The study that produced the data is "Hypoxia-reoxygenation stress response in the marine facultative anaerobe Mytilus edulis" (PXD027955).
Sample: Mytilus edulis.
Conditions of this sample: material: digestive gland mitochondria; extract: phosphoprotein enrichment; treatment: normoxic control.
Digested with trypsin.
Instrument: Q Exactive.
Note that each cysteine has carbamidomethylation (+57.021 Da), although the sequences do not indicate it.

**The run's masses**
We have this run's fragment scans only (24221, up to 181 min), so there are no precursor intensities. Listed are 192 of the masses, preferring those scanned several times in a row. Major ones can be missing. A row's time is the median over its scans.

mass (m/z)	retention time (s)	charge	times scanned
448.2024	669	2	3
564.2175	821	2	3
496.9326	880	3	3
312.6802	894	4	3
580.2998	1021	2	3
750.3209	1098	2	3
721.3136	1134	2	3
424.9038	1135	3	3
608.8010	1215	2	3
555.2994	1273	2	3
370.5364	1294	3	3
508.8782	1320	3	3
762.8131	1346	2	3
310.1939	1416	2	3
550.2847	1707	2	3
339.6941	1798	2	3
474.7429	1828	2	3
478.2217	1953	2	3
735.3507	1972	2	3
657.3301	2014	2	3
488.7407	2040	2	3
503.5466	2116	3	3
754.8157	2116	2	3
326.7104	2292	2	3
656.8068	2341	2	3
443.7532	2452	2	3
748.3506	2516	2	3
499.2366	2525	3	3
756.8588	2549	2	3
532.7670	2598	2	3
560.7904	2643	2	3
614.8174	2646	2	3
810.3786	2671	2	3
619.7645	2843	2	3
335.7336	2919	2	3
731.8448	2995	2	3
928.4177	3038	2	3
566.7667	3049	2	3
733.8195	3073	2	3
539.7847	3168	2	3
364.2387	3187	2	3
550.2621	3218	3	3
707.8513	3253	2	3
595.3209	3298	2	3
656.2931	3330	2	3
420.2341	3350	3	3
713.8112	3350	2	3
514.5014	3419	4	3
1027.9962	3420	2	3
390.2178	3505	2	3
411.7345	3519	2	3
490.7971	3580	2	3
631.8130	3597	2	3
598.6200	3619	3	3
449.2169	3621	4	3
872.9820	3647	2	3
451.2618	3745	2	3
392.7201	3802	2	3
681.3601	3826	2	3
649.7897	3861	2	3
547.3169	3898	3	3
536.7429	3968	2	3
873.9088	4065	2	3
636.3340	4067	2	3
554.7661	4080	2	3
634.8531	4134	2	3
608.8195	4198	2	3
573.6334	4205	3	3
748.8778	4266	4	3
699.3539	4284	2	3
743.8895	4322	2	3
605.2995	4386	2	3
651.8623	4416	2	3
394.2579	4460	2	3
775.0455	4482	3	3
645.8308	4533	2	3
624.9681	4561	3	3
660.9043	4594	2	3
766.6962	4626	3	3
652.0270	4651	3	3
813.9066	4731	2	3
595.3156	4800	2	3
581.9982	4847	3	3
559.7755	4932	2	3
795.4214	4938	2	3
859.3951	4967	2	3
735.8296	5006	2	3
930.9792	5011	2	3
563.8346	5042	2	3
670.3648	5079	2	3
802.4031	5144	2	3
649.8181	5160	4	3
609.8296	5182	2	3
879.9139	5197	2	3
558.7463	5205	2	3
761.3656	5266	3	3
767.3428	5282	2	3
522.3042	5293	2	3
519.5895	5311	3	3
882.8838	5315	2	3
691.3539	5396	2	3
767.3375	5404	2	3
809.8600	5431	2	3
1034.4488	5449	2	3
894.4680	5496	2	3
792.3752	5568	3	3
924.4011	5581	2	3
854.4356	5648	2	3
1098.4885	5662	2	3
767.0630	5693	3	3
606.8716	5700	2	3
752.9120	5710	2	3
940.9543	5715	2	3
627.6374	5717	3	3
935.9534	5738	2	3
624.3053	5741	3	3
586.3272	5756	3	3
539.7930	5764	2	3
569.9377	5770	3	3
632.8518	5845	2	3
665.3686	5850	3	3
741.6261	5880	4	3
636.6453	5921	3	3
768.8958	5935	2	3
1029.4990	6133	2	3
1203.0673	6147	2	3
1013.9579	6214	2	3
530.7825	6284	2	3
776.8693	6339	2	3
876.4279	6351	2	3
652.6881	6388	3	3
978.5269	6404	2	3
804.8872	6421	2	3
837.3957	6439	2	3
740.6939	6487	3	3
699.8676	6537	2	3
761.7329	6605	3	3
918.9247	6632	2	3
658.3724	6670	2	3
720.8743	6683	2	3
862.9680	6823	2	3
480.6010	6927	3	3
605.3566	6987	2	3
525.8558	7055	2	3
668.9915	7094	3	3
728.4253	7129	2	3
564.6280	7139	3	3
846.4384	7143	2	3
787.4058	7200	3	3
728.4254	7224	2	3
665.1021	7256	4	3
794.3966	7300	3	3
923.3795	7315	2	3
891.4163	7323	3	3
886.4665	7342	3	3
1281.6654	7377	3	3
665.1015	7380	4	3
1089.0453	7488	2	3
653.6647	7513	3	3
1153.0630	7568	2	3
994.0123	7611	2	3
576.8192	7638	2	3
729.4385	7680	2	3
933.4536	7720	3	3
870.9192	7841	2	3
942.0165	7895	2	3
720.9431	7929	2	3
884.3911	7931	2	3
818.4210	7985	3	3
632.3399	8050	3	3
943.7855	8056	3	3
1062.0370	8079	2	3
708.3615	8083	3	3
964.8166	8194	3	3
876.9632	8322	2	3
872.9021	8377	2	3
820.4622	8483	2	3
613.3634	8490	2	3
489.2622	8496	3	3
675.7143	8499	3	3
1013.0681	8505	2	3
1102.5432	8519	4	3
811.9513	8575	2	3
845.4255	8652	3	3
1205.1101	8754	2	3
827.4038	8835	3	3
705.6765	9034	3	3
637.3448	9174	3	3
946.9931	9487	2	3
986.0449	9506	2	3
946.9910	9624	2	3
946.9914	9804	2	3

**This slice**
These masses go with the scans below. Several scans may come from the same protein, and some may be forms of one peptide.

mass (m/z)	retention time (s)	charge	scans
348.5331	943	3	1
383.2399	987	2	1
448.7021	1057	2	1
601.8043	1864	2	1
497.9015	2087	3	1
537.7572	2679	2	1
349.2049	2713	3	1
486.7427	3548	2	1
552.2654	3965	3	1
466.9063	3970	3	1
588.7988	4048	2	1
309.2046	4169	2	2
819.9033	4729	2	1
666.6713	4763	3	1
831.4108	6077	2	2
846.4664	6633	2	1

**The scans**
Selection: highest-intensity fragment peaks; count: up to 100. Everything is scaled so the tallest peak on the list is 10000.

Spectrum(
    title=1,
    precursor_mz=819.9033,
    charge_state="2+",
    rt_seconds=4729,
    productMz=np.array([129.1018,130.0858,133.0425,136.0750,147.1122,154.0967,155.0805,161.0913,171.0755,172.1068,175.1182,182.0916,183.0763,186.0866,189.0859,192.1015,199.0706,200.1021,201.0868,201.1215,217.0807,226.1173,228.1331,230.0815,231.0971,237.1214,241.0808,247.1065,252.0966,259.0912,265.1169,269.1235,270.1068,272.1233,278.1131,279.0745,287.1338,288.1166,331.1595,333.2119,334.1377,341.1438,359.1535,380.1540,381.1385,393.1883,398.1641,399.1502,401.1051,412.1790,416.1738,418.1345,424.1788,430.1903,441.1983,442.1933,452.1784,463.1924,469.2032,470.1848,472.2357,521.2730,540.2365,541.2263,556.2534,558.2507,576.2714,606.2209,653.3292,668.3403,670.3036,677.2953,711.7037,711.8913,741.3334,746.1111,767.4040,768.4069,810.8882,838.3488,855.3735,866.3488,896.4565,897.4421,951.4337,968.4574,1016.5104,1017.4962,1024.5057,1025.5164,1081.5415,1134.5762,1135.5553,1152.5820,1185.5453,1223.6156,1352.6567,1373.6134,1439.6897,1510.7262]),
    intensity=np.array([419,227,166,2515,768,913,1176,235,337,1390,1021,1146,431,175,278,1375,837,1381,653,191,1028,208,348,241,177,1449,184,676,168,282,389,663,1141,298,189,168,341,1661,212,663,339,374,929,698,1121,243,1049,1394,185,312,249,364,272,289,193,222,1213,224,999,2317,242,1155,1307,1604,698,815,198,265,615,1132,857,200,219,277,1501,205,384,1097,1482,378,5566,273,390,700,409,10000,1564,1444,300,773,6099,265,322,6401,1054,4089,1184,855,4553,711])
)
Annotated peaks: 136.08: Imm-Y | 172.11: a2 | 175.12: y1 | 182.09: b2-H2O | 183.08: b2-NH3 | 186.09: int NA | 189.09: int SE-CO | 199.07: int SE-H2O | 200.10: b2 | 201.09: int EA | 217.08: int SE | 228.13: int LN | 269.12: b3-H2O | 270.11: b3-NH3 | 272.12: int EAA | 278.11: int NY | 287.13: b3 | 288.12: int ASE | 359.15: int ASEA | 393.19: y3 | 398.16: b4-H2O | 399.15: b4-NH3 | 416.17: b4 | 463.19: int NANY | 469.20: b5-H2O | 470.18: b5-NH3 | 540.24: b6-H2O | 541.23: b6-NH3 | 556.25: y4 | 558.25: b6 | 653.33: b7-H2O | 741.33: y6 | 810.89: parent-H2O²⁺ | 838.35: y7-NH3 | 855.37: y7 | 951.43: y8-NH3 | 968.46: y8 | 1081.54: y9 | 1134.58: y10-H2O | 1135.56: y10-NH3 | 1152.58: y10 | 1223.62: y11 | 1352.66: y12 | 1439.69: y13 | 1510.73: y14
Assignment: QASEAAILNANYMSR, 0.99

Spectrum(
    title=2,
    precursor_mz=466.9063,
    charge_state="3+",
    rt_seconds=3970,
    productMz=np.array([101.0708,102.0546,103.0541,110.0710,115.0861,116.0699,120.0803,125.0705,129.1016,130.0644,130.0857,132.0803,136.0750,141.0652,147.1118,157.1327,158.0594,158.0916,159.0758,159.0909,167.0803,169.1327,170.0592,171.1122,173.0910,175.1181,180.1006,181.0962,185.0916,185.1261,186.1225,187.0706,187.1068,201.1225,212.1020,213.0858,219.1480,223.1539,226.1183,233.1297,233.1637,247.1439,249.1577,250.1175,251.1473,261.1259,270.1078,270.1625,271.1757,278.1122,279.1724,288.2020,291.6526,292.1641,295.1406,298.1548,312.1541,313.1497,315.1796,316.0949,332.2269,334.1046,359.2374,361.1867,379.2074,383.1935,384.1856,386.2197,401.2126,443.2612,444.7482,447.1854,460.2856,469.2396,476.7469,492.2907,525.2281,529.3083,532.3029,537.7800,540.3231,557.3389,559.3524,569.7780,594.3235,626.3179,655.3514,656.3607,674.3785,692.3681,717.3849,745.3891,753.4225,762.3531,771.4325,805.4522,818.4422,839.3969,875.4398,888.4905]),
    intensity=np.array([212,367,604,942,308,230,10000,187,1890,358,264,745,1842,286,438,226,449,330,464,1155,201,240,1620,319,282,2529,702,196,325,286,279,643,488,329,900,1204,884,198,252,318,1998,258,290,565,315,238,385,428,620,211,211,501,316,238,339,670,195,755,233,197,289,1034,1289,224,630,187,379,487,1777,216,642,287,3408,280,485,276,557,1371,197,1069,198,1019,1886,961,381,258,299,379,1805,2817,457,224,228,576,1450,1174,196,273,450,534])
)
Annotated peaks: 102.05: Imm-E | 120.08: Imm-F | 136.08: Imm-Y | 158.09: y1-NH3 | 175.12: y1 | 233.16: a2 | 316.09: int GEM[Oxidation]-H2O | 334.10: int GEM[Oxidation] | 384.19: y3-NH3 | 401.21: y3 | 444.75: y7-CH4SO²⁺ | 447.19: int LGEM[Oxidation] | 476.75: y7²⁺ | 529.31: y4 | 537.78: y9-CH4SO²⁺ | 569.78: y9²⁺ | 594.32: y10-CH4SO²⁺ | 626.32: y10²⁺ | 692.37: y5 | 805.45: y6 | 888.49: y7-CH4SO
Assignment: FLGEM[Oxidation]IYKPER, 0.99
Probable second peptide in the scan: WKPNTPDVTALR (3+, m/z 466.59): 288.20: y2 | 315.18: b2 | 359.24: y3 | 460.29: y4 | 559.35: y5 | 674.38: y6 | 771.43: y7 | 839.40: b7

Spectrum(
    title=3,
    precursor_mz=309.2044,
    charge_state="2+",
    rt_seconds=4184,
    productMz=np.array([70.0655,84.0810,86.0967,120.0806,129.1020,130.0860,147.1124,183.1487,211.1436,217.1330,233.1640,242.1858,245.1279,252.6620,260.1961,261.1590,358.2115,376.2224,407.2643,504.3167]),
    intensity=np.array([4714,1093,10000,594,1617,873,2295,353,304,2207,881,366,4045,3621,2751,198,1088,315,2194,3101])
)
Annotated peaks: -
Assignment: no peptide assigned

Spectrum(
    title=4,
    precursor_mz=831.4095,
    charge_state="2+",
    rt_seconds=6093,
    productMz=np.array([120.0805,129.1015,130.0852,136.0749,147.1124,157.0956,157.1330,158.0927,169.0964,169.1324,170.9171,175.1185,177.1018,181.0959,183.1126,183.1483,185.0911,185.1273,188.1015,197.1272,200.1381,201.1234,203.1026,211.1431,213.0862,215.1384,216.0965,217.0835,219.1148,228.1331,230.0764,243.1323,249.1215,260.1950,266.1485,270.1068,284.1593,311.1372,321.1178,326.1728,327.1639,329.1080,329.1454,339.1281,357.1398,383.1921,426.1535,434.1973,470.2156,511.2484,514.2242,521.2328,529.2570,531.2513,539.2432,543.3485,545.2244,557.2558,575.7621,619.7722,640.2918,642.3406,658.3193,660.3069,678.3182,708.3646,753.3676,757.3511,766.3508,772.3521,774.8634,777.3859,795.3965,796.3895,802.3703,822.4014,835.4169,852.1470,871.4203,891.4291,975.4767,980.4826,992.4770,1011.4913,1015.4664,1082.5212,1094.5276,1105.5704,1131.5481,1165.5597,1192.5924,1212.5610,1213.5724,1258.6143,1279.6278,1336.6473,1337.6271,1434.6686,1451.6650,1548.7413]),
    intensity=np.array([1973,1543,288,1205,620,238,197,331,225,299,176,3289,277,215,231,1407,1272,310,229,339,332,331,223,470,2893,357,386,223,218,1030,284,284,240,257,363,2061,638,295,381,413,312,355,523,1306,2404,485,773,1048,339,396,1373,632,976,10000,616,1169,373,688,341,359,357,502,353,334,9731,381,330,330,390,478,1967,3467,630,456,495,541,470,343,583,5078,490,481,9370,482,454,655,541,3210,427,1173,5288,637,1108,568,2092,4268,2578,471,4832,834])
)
Annotated peaks: 120.08: Imm-F | 157.10: int PS-CO | 158.09: y1-NH3 | 175.12: y1 | 183.11: int SL-H2O | 183.15: a2 | 185.09: int PS | 188.10: int TN-CO | 197.13: int LT-H2O | 201.12: int SL | 211.14: b2 | 213.09: int PD | 215.14: int LT | 216.10: int TN | 270.11: int PDG | 326.17: b3 | 357.14: int PDGS | 383.19: b4 | 434.20: y4 | 514.22: y5-NH3 | 529.26: a6 | 531.25: y5 | 539.24: b6-H2O | 557.26: b6 | 660.31: y6-H2O | 678.32: y6 | 753.37: b8-H2O | 766.35: y15-NH3²⁺ | 774.86: y15²⁺ | 777.39: y7 | 822.40: parent-H2O²⁺ | 891.43: y8 | 992.48: y9 | 1105.57: y10 | 1192.59: y11 | 1279.63: y12 | 1336.65: y13 | 1451.67: y14 | 1548.74: y15
Assignment: LPDGSSLTNVFPSGDR, 0.99

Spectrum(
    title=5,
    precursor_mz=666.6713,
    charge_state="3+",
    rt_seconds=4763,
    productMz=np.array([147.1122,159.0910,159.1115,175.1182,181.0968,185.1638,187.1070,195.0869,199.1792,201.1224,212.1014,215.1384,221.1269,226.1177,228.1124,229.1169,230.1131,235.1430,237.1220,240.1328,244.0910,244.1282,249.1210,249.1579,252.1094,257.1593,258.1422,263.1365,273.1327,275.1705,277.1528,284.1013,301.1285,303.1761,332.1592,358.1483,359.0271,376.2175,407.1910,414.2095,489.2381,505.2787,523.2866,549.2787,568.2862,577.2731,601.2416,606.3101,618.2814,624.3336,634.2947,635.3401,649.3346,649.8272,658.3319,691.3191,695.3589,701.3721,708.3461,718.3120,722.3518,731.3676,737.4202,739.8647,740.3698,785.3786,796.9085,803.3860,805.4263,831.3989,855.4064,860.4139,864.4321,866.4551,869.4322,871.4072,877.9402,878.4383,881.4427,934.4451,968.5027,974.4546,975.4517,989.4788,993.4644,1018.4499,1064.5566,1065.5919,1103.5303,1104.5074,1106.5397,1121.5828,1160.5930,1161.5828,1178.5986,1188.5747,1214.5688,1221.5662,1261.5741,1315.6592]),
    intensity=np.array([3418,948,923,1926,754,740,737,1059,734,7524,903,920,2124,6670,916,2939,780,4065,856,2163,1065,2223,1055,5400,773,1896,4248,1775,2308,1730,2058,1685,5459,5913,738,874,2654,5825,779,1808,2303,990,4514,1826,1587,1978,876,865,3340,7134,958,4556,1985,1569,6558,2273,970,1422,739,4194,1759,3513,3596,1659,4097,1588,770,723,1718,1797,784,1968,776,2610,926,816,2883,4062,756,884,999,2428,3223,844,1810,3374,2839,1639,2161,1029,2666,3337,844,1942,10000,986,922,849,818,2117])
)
Annotated peaks: 147.11: y1 | 212.10: int GGP | 226.12: b3-H2O | 244.13: b3 | 252.11: int HGG | 257.16: y2-H2O | 258.14: y2-NH3 | 275.17: y2 | 358.15: int YHG | 376.22: y3 | 407.19: b4 | 414.21: int IYH | 505.28: y4-H2O | 523.29: y4 | 577.27: int YIYH | 624.33: y5 | 649.33: y12-H2O²⁺ | 649.83: y12-NH3²⁺ | 658.33: y12²⁺ | 737.42: y6 | 739.86: y13²⁺ | 866.46: y7 | 869.43: y15-NH3²⁺ | 877.94: y15²⁺ | 878.44: y15²⁺+i | 934.45: b9 | 1064.56: y9 | 1121.58: y10 | 1160.59: y11-H2O | 1161.58: y11-NH3 | 1178.60: y11 | 1261.57: b12 | 1315.66: y12
Assignment: GSVYIYHGGPTELTFTQK, 0.99

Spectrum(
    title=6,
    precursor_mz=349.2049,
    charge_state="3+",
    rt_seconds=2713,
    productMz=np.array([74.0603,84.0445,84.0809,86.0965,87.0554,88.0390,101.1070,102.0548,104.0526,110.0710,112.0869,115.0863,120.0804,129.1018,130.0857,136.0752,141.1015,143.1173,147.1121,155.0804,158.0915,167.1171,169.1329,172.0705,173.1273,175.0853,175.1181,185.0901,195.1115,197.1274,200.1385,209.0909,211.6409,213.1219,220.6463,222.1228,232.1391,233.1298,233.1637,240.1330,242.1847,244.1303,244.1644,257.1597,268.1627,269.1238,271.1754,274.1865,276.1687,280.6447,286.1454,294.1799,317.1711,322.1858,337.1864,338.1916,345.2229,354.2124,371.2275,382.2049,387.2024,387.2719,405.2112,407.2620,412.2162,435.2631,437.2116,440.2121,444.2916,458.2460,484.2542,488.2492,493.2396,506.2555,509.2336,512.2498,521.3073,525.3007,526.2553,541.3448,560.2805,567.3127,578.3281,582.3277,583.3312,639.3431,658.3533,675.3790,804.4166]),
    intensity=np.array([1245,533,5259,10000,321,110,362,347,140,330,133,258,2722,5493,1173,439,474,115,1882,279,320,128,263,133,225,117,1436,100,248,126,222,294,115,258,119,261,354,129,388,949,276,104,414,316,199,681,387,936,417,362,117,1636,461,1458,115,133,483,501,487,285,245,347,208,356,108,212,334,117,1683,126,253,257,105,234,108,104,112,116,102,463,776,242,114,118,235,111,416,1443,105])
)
Annotated peaks: 74.06: y1²⁺ | 84.04: Imm-E-H2O | 84.08: Imm-K-NH3 | 86.10: Imm-L/I | 87.06: Imm-N | 101.11: Imm-K | 102.05: Imm-E | 120.08: Imm-F | 129.10: y1-H2O | 130.09: y1-NH3 | 147.11: y1 | 242.18: b2 | 269.12: int PGN | 276.17: y2-H2O | 294.18: y2 | 338.19: y6²⁺ | 371.23: b3 | 382.20: int PGNI | 407.26: y3 | 412.22: int KEPG | 458.25: y8-NH3²⁺ | 521.31: y4 | 525.30: b5 | 578.33: y5 | 639.34: b6 | 658.35: y6-NH3 | 675.38: y6 | 804.42: y7
Assignment: IKEPGNIFK, 0.99

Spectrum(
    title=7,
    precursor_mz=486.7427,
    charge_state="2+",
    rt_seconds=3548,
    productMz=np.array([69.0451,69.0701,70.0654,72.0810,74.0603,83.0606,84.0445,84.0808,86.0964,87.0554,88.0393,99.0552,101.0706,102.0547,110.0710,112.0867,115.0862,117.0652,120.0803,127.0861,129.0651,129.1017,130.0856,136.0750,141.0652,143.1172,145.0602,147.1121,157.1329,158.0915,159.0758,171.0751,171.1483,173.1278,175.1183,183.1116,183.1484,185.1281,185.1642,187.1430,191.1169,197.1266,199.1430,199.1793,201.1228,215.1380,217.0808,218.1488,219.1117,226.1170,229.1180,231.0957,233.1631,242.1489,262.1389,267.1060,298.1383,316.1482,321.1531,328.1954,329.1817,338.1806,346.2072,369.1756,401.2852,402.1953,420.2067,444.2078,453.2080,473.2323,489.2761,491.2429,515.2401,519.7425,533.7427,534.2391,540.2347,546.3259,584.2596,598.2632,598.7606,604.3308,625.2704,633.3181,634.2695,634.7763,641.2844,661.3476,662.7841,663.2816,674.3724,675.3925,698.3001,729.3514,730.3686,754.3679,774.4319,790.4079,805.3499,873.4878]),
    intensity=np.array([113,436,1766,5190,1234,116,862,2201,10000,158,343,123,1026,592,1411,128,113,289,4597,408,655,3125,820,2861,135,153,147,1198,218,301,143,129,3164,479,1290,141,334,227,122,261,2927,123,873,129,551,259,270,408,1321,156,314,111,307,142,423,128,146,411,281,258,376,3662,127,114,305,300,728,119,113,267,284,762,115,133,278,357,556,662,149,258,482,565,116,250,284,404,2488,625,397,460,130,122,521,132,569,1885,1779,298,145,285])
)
Annotated peaks: 74.06: Imm-T | 86.10: Imm-L/I | 88.04: Imm-D | 112.09: Imm-R-NH3 | 120.08: Imm-F | 136.08: Imm-Y | 158.09: y1-NH3 | 175.12: y1 | 187.14: int IT-CO | 191.12: a2 | 197.13: int IT-H2O | 215.14: int IT | 219.11: b2 | 321.15: y2-NH3 | 338.18: y2 | 369.18: y6-NH3²⁺ | 453.21: y3 | 540.23: y4 | 641.28: y5 | 754.37: y6
Assignment: AFITSDYR, 0.99

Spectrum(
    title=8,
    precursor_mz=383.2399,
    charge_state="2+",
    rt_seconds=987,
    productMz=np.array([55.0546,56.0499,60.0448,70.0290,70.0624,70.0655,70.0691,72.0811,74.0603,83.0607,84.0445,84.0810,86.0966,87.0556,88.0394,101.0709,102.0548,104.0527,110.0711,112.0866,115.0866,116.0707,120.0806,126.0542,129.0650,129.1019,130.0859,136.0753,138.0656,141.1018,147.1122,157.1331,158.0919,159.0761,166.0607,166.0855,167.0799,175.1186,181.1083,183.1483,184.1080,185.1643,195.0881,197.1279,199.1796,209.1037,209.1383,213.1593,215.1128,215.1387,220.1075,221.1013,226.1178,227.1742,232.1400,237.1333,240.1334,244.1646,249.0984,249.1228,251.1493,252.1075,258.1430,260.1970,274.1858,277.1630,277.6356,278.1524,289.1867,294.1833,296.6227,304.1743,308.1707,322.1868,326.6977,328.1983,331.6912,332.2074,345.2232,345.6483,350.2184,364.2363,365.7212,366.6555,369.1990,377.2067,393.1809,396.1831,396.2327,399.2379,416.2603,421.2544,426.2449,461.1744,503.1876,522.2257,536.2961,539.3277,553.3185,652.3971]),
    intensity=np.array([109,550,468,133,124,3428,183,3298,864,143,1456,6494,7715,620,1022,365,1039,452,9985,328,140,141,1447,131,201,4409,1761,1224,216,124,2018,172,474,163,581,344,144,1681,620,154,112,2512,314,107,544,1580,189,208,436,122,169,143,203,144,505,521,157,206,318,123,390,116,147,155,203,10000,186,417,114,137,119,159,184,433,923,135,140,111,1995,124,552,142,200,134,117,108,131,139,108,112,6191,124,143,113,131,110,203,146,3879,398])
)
Annotated peaks: 72.08: Imm-V | 86.10: Imm-L/I | 110.07: Imm-H | 112.09: Imm-R-NH3 | 158.09: y1-NH3 | 175.12: y1 | 181.11: int HA-CO | 185.16: a2 | 209.10: int HA | 209.14: int VH-CO | 213.16: b2 | 215.11: y2-NH3 | 232.14: y2 | 237.13: int VH | 277.16: y5²⁺ | 308.17: int VHA | 322.19: int HAI | 326.70: y6²⁺ | 328.20: y3-NH3 | 332.21: b3-H2O | 345.22: y3 | 350.22: b3 | 399.24: y4-NH3 | 416.26: y4 | 421.25: b4 | 536.30: y5-NH3 | 553.32: y5
Assignment: LVHAIGR, 0.99

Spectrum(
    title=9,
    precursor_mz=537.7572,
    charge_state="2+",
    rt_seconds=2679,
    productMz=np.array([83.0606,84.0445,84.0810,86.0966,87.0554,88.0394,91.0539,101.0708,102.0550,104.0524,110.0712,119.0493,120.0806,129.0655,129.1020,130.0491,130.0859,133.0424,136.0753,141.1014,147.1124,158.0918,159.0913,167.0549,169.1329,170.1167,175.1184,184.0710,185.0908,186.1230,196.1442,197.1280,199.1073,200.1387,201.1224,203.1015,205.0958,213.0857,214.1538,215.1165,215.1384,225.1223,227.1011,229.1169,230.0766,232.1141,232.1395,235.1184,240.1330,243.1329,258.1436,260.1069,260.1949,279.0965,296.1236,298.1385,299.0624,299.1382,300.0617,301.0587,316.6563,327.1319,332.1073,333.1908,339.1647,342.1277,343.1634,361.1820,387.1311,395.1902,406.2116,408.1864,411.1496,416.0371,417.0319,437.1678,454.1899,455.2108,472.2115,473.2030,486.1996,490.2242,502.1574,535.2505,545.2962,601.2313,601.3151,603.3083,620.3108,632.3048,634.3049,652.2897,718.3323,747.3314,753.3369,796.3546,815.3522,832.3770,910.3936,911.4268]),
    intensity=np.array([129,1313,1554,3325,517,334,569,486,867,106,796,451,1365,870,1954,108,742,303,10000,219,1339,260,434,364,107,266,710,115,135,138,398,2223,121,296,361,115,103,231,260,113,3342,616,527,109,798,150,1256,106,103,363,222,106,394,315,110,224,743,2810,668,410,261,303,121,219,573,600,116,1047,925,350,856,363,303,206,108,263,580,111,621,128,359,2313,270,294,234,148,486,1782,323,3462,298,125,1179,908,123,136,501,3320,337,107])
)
Annotated peaks: 84.04: Imm-E-H2O | 86.10: Imm-L/I | 87.06: Imm-N | 88.04: Imm-D | 102.06: a1 | 158.09: y1-NH3 | 175.12: y1 | 215.14: a2 | 225.12: b2-H2O | 232.14: y2 | 243.13: b2 | 339.16: b3-H2O | 361.18: y3 | 454.19: b4-H2O | 472.21: y4-H2O | 490.22: y4 | 603.31: y5 | 718.33: y6 | 815.35: y7-NH3 | 832.38: y7
Assignment: EINDIEEGR, 0.99

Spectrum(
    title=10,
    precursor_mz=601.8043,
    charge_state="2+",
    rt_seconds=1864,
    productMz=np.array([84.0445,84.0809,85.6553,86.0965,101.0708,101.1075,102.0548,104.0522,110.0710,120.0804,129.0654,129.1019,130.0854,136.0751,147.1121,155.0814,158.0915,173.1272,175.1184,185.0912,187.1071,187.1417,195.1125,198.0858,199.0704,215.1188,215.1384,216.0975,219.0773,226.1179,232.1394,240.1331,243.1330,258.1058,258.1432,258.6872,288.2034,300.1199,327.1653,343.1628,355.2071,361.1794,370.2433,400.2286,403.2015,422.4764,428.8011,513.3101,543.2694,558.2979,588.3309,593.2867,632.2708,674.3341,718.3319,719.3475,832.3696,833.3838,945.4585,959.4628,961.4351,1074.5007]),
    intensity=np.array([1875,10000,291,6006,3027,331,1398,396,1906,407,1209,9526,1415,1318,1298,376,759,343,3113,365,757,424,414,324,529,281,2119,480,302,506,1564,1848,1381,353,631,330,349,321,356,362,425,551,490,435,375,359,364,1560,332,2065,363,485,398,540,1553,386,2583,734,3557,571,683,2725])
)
Compared with scan 9, the neutral mass is about 128.09 Da heavier. The peaks in common include that scan's y1, y2, y3, y6 and y7.
Annotated peaks: 84.04: Imm-E-H2O | 84.08: Imm-K-NH3 | 86.10: Imm-L/I | 101.11: a1 | 102.05: Imm-E | 158.09: y1-NH3 | 175.12: y1 | 232.14: y2 | 240.13: b2-H2O | 258.14: b2 | 361.18: y3 | 593.29: parent-NH3²⁺ | 718.33: y6 | 832.37: y7 | 945.46: y8 | 1074.50: y9
Assignment: KEINDIEEGR, 0.99

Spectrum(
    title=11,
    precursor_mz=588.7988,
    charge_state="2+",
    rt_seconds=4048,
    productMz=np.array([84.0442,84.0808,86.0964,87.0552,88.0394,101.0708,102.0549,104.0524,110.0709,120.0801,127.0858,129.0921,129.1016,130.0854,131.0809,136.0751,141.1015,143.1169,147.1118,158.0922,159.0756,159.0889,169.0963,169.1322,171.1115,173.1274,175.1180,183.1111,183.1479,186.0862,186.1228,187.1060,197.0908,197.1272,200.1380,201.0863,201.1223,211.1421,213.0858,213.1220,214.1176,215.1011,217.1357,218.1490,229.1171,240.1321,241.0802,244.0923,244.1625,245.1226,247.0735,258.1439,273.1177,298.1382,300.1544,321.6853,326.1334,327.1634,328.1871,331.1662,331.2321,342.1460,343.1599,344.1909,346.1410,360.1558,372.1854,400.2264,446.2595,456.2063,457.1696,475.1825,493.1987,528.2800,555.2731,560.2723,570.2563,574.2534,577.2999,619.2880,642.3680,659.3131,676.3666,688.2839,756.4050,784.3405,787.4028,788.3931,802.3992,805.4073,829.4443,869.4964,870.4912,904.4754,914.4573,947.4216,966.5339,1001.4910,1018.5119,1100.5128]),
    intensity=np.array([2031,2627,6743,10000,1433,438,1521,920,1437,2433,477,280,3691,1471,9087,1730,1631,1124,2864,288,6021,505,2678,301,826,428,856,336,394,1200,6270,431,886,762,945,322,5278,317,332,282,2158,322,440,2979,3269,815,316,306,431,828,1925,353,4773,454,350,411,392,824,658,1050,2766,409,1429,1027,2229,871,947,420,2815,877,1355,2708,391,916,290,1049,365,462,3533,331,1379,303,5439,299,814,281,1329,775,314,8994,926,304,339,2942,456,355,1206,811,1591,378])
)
Annotated peaks: 84.04: Imm-E-H2O | 84.08: Imm-K-NH3 | 86.10: Imm-L/I | 87.06: Imm-N | 88.04: Imm-D | 102.05: Imm-E | 104.05: Imm-M | 129.10: y1-H2O | 130.09: y1-NH3 | 131.08: a2 | 147.11: y1 | 158.09: int AN-CO | 159.08: b2 | 186.09: int AN | 186.12: int NV-CO | 200.14: y2-H2O | 201.12: y2-NH3 | 214.12: int NV | 218.15: y2 | 229.12: int VE | 245.12: a3 | 247.07: int MD | 273.12: b3 | 300.15: int DIA | 328.19: int VEV | 331.23: y3 | 342.15: int EVM-H2O | 343.16: int NVE | 344.19: a4 | 346.14: int VMD | 360.16: int EVM | 372.19: b4 | 446.26: y4 | 475.18: int EVMD | 560.27: y5-NH3 | 577.30: y5 | 676.37: y6 | 787.40: y7-H2O | 805.41: y7 | 904.48: y8 | 1001.49: y9-NH3 | 1018.51: y9
Assignment: SANVEVMDIAK, 0.99

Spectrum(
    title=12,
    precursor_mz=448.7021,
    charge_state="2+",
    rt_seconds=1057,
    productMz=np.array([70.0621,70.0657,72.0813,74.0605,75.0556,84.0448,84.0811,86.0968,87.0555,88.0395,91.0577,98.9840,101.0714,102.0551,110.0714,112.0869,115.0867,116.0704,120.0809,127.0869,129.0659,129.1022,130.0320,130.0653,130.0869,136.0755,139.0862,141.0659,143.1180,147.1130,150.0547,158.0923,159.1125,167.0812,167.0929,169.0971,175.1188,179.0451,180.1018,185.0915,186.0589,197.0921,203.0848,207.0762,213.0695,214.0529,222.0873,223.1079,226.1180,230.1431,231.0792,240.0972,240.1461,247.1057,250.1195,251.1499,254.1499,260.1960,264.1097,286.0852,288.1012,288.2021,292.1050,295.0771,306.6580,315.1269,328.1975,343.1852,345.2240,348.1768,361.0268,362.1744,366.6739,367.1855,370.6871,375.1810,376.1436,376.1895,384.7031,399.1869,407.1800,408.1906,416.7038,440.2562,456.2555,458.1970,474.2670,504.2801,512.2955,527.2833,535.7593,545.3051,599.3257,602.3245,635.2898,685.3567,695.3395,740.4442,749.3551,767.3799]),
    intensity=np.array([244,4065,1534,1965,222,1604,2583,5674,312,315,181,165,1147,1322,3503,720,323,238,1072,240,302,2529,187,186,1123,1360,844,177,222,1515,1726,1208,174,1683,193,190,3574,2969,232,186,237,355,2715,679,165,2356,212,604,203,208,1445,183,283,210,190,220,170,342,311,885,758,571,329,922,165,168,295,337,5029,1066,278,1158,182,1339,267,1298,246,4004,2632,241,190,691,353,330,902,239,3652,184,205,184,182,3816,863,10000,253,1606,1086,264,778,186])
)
Annotated peaks: 84.04: Imm-E-H2O | 86.10: Imm-L/I | 102.06: Imm-E | 112.09: Imm-R-NH3 | 158.09: y1-NH3 | 175.12: y1 | 231.08: b2-CH4SO | 288.10: b3-CH4SO | 288.20: y2 | 295.08: b2 | 315.13: int GAEG | 328.20: y3-NH3 | 343.19: y7-CH4SO²⁺ | 345.22: y3 | 366.67: y7-NH3²⁺ | 375.18: y7²⁺ | 416.70: parent-CH4SO²⁺ | 456.26: y4-H2O | 474.27: y4 | 545.31: y5 | 602.32: y6 | 685.36: y7-CH4SO | 749.36: y7
Assignment: M[Oxidation]M[Oxidation]GAEGLR, 0.99

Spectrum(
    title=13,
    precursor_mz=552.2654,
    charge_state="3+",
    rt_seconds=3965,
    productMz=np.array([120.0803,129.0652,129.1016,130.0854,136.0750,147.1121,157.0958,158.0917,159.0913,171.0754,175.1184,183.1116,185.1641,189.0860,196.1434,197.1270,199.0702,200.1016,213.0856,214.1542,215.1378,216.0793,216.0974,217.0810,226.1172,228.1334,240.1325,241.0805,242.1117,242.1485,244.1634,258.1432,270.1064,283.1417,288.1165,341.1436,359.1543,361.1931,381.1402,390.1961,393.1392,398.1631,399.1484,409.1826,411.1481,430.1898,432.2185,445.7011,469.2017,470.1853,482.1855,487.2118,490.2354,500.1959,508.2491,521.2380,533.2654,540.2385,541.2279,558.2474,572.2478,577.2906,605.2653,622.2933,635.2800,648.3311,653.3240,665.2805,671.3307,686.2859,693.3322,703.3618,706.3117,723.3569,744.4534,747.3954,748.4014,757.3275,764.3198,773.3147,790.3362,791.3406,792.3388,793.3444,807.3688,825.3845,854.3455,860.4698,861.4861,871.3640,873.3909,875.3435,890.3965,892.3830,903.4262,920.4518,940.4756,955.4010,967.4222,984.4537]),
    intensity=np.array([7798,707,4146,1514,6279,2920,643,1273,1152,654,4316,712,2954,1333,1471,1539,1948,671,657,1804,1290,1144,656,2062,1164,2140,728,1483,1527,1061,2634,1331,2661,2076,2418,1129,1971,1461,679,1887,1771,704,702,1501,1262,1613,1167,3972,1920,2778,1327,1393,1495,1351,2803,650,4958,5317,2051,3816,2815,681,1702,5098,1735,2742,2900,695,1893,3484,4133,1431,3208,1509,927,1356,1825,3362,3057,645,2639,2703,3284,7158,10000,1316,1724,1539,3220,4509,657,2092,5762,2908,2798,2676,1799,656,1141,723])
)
Relative to scan 1, the neutral mass is about 15.98 Da heavier. Shared peaks include that scan's b2, b6 and y1. Moved by the same mass: that scan's y4 to 572.25, y6 to 757.33, y7 to 871.36, y8 to 984.45.
Annotated peaks: 136.08: Imm-Y | 158.09: y1-NH3 | 175.12: y1 | 200.10: b2 | 270.11: b3-NH3 | 288.12: int ASE | 359.15: int ASEA | 398.16: b4-H2O | 399.15: b4-NH3 | 409.18: y3 | 469.20: b5-H2O | 470.19: b5-NH3 | 487.21: b5 | 508.25: y4-CH4SO | 540.24: b6-H2O | 541.23: b6-NH3 | 558.25: b6 | 572.25: y4 | 622.29: y5-CH4SO | 653.32: b7-H2O | 671.33: b7 | 686.29: y5 | 757.33: y6 | 807.37: y7-CH4SO | 854.35: y7-NH3 | 871.36: y7 | 920.45: y8-CH4SO | 967.42: y8-NH3 | 984.45: y8
Assignment: QASEAAILNANYM[Oxidation]SR, 0.99

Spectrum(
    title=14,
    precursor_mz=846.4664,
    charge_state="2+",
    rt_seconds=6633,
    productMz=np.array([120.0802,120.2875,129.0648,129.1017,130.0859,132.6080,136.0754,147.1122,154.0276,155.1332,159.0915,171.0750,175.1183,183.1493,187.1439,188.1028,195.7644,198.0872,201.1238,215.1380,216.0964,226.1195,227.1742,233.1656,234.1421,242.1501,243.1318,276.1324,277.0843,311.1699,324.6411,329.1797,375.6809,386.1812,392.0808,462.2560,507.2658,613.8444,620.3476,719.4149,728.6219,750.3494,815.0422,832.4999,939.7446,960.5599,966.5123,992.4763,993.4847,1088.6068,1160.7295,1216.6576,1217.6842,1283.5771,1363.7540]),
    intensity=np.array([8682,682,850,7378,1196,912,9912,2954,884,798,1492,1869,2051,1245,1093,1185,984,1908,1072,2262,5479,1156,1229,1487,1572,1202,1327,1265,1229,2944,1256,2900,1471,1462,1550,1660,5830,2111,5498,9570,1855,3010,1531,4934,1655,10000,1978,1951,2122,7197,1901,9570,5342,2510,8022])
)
Annotated peaks: 120.08: Imm-F | 175.12: y1 | 187.14: int TL-CO | 188.10: a2 | 198.09: b2-H2O | 215.14: int TL | 216.10: b2 | 242.15: int QI | 276.13: int FQ | 311.17: b3-H2O | 329.18: b3 | 507.27: y4 | 620.35: y5 | 719.41: y6 | 832.50: y7 | 960.56: y8 | 1088.61: y9 | 1216.66: y10 | 1363.75: y11
Assignment: NTLFQQQIVIFNAR, 0.99

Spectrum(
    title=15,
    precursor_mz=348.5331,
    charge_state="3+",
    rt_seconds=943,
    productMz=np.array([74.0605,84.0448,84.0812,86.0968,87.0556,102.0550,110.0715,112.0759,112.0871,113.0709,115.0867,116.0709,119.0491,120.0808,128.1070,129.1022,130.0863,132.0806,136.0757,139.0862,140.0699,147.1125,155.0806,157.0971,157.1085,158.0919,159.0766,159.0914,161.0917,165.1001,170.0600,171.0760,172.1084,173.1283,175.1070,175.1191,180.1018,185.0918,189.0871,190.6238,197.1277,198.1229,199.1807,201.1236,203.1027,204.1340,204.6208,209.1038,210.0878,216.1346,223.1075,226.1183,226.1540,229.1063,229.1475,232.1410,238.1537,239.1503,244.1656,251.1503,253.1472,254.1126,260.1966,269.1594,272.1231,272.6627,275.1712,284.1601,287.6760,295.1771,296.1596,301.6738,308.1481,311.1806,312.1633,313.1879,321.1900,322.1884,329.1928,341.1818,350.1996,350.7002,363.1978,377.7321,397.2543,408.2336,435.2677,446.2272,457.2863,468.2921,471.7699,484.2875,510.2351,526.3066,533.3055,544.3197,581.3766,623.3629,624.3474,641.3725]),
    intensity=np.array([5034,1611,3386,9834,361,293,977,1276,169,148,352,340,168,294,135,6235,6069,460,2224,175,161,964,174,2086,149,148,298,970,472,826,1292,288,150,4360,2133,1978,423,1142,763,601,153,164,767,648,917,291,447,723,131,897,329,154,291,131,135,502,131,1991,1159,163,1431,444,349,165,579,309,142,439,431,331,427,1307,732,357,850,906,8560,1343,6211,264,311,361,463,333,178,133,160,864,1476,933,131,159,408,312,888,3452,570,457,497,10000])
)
Annotated peaks: 74.06: a1 | 84.08: Imm-K-NH3 | 86.10: Imm-L/I | 112.09: Imm-R-NH3 | 155.08: int PG | 157.11: y1-H2O | 158.09: y1-NH3 | 161.09: int TS-CO | 165.10: y3²⁺ | 171.08: int TS-H2O | 173.13: int SI-CO | 175.11: a2 | 175.12: y1 | 185.09: b2-H2O | 189.09: int TS | 198.12: int SK-H2O | 201.12: int SI | 203.10: b2 | 216.13: int SK | 226.15: int KP | 229.15: y4²⁺ | 232.14: y2 | 272.12: b3-H2O | 272.66: y5²⁺ | 295.18: int PSK-H2O | 311.18: y3-H2O | 312.16: y3-NH3 | 313.19: int PSK | 321.19: y6²⁺ | 329.19: y3 | 377.73: y7²⁺ | 457.29: y4 | 471.77: y9²⁺ | 526.31: y5-H2O | 544.32: y5 | 623.36: y6-H2O | 624.35: y6-NH3 | 641.37: y6
Assignment: TTSIPSKPGR, 0.99

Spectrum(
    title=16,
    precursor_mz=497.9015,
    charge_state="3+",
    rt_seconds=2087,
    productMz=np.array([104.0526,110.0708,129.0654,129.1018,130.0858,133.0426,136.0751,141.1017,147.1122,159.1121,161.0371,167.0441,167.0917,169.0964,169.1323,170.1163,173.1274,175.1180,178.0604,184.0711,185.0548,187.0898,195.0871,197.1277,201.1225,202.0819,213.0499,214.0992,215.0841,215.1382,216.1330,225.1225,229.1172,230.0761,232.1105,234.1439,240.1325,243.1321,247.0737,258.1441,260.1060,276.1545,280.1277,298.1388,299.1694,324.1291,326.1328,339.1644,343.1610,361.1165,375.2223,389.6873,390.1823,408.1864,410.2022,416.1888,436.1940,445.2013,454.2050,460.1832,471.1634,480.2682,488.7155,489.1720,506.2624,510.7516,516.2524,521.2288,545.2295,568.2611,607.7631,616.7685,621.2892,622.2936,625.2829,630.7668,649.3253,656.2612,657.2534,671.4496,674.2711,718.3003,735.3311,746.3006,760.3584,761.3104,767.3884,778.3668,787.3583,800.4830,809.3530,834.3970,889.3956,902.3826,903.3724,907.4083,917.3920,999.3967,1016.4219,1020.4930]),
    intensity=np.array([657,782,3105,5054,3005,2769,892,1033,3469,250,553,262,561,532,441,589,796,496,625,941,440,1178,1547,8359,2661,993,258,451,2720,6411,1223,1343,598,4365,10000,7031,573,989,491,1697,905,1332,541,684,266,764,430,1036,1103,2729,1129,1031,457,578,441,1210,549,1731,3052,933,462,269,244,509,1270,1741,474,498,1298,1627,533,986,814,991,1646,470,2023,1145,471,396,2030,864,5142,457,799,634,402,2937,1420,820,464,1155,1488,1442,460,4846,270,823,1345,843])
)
Against scan 9, the neutral mass is about 417.18 Da heavier. Recurring here: scan 9's b2. Shifted by that mass: that scan's y2 to 649.33 (y6 here), y3 to 778.37 (y7 here), y4 to 907.41 (y8 here), y5 to 1020.49 (y9 here).
Annotated peaks: 129.10: y1-H2O | 130.09: y1-NH3 | 147.11: y1 | 215.14: a2 | 216.13: y2-H2O | 225.12: b2-H2O | 234.14: y2 | 243.13: b2 | 339.16: b3-H2O | 343.16: int IND | 389.69: y7²⁺ | 416.19: int GRSD | 445.20: y8-H2O²⁺ | 454.21: y8²⁺ | 510.75: y9²⁺ | 568.26: y10²⁺ | 616.77: y11-NH3²⁺ | 625.28: y11²⁺ | 649.33: y6 | 760.36: y7-H2O | 778.37: y7 | 889.40: y8-H2O | 907.41: y8 | 1020.49: y9
Assignment: EINDIEEGRSDSK, 0.99

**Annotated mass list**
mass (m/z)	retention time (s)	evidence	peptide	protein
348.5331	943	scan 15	TTSIPSKPGR	Integrin alpha second immunoglobulin-like domain-containing protein (A0A8S3UYC4)
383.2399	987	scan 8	LVHAIGR	Integrin alpha second immunoglobulin-like domain-containing protein (A0A8S3UYC4)
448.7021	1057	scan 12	M[Oxidation]M[Oxidation]GAEGLR	Glycine cleavage system P protein (A0A8S3R8L1)
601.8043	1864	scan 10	KEINDIEEGR	Glycine cleavage system P protein (A0A8S3R8L1)
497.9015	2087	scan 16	EINDIEEGRSDSK	Glycine cleavage system P protein (A0A8S3R8L1)
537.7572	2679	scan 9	EINDIEEGR	Glycine cleavage system P protein (A0A8S3R8L1)
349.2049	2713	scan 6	IKEPGNIFK	Integrin alpha second immunoglobulin-like domain-containing protein (A0A8S3UYC4)
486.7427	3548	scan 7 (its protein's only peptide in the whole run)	AFITSDYR	Large ribosomal subunit protein mL44 (A0A8S3UVR5) (rests on one peptide)
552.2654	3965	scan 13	QASEAAILNANYM[Oxidation]SR	Glycine cleavage system P protein (A0A8S3R8L1)
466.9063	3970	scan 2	FLGEM[Oxidation]IYKPER	Integrin alpha second immunoglobulin-like domain-containing protein (A0A8S3UYC4)
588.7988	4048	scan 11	SANVEVMDIAK	Glycine cleavage system P protein (A0A8S3R8L1)
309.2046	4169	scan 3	no label	-
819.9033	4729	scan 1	QASEAAILNANYMSR	Glycine cleavage system P protein (A0A8S3R8L1)
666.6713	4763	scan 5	GSVYIYHGGPTELTFTQK	Integrin alpha second immunoglobulin-like domain-containing protein (A0A8S3UYC4)
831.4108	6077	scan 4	LPDGSSLTNVFPSGDR	UBX domain-containing protein 4 (A0A8S3UFM2)
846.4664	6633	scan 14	NTLFQQQIVIFNAR	a variant or close relative of Integrin alpha second immunoglobulin-like domain-containing protein (A0A8S3UYC4)

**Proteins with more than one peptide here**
- Scans 1, 9, 10, 11, 12, 13 and 16: 6 peptides of Glycine cleavage system P protein (MEDL_18607, A0A8S3R8L1). These scans cover residues 805-827, 858-868 and 877-890 of its 973 residues.
- Scans 2, 5, 6, 8, 14 and 15: 6 peptides of Integrin alpha second immunoglobulin-like domain-containing protein (MEDL_62711, A0A8S3UYC4) or of its close relatives.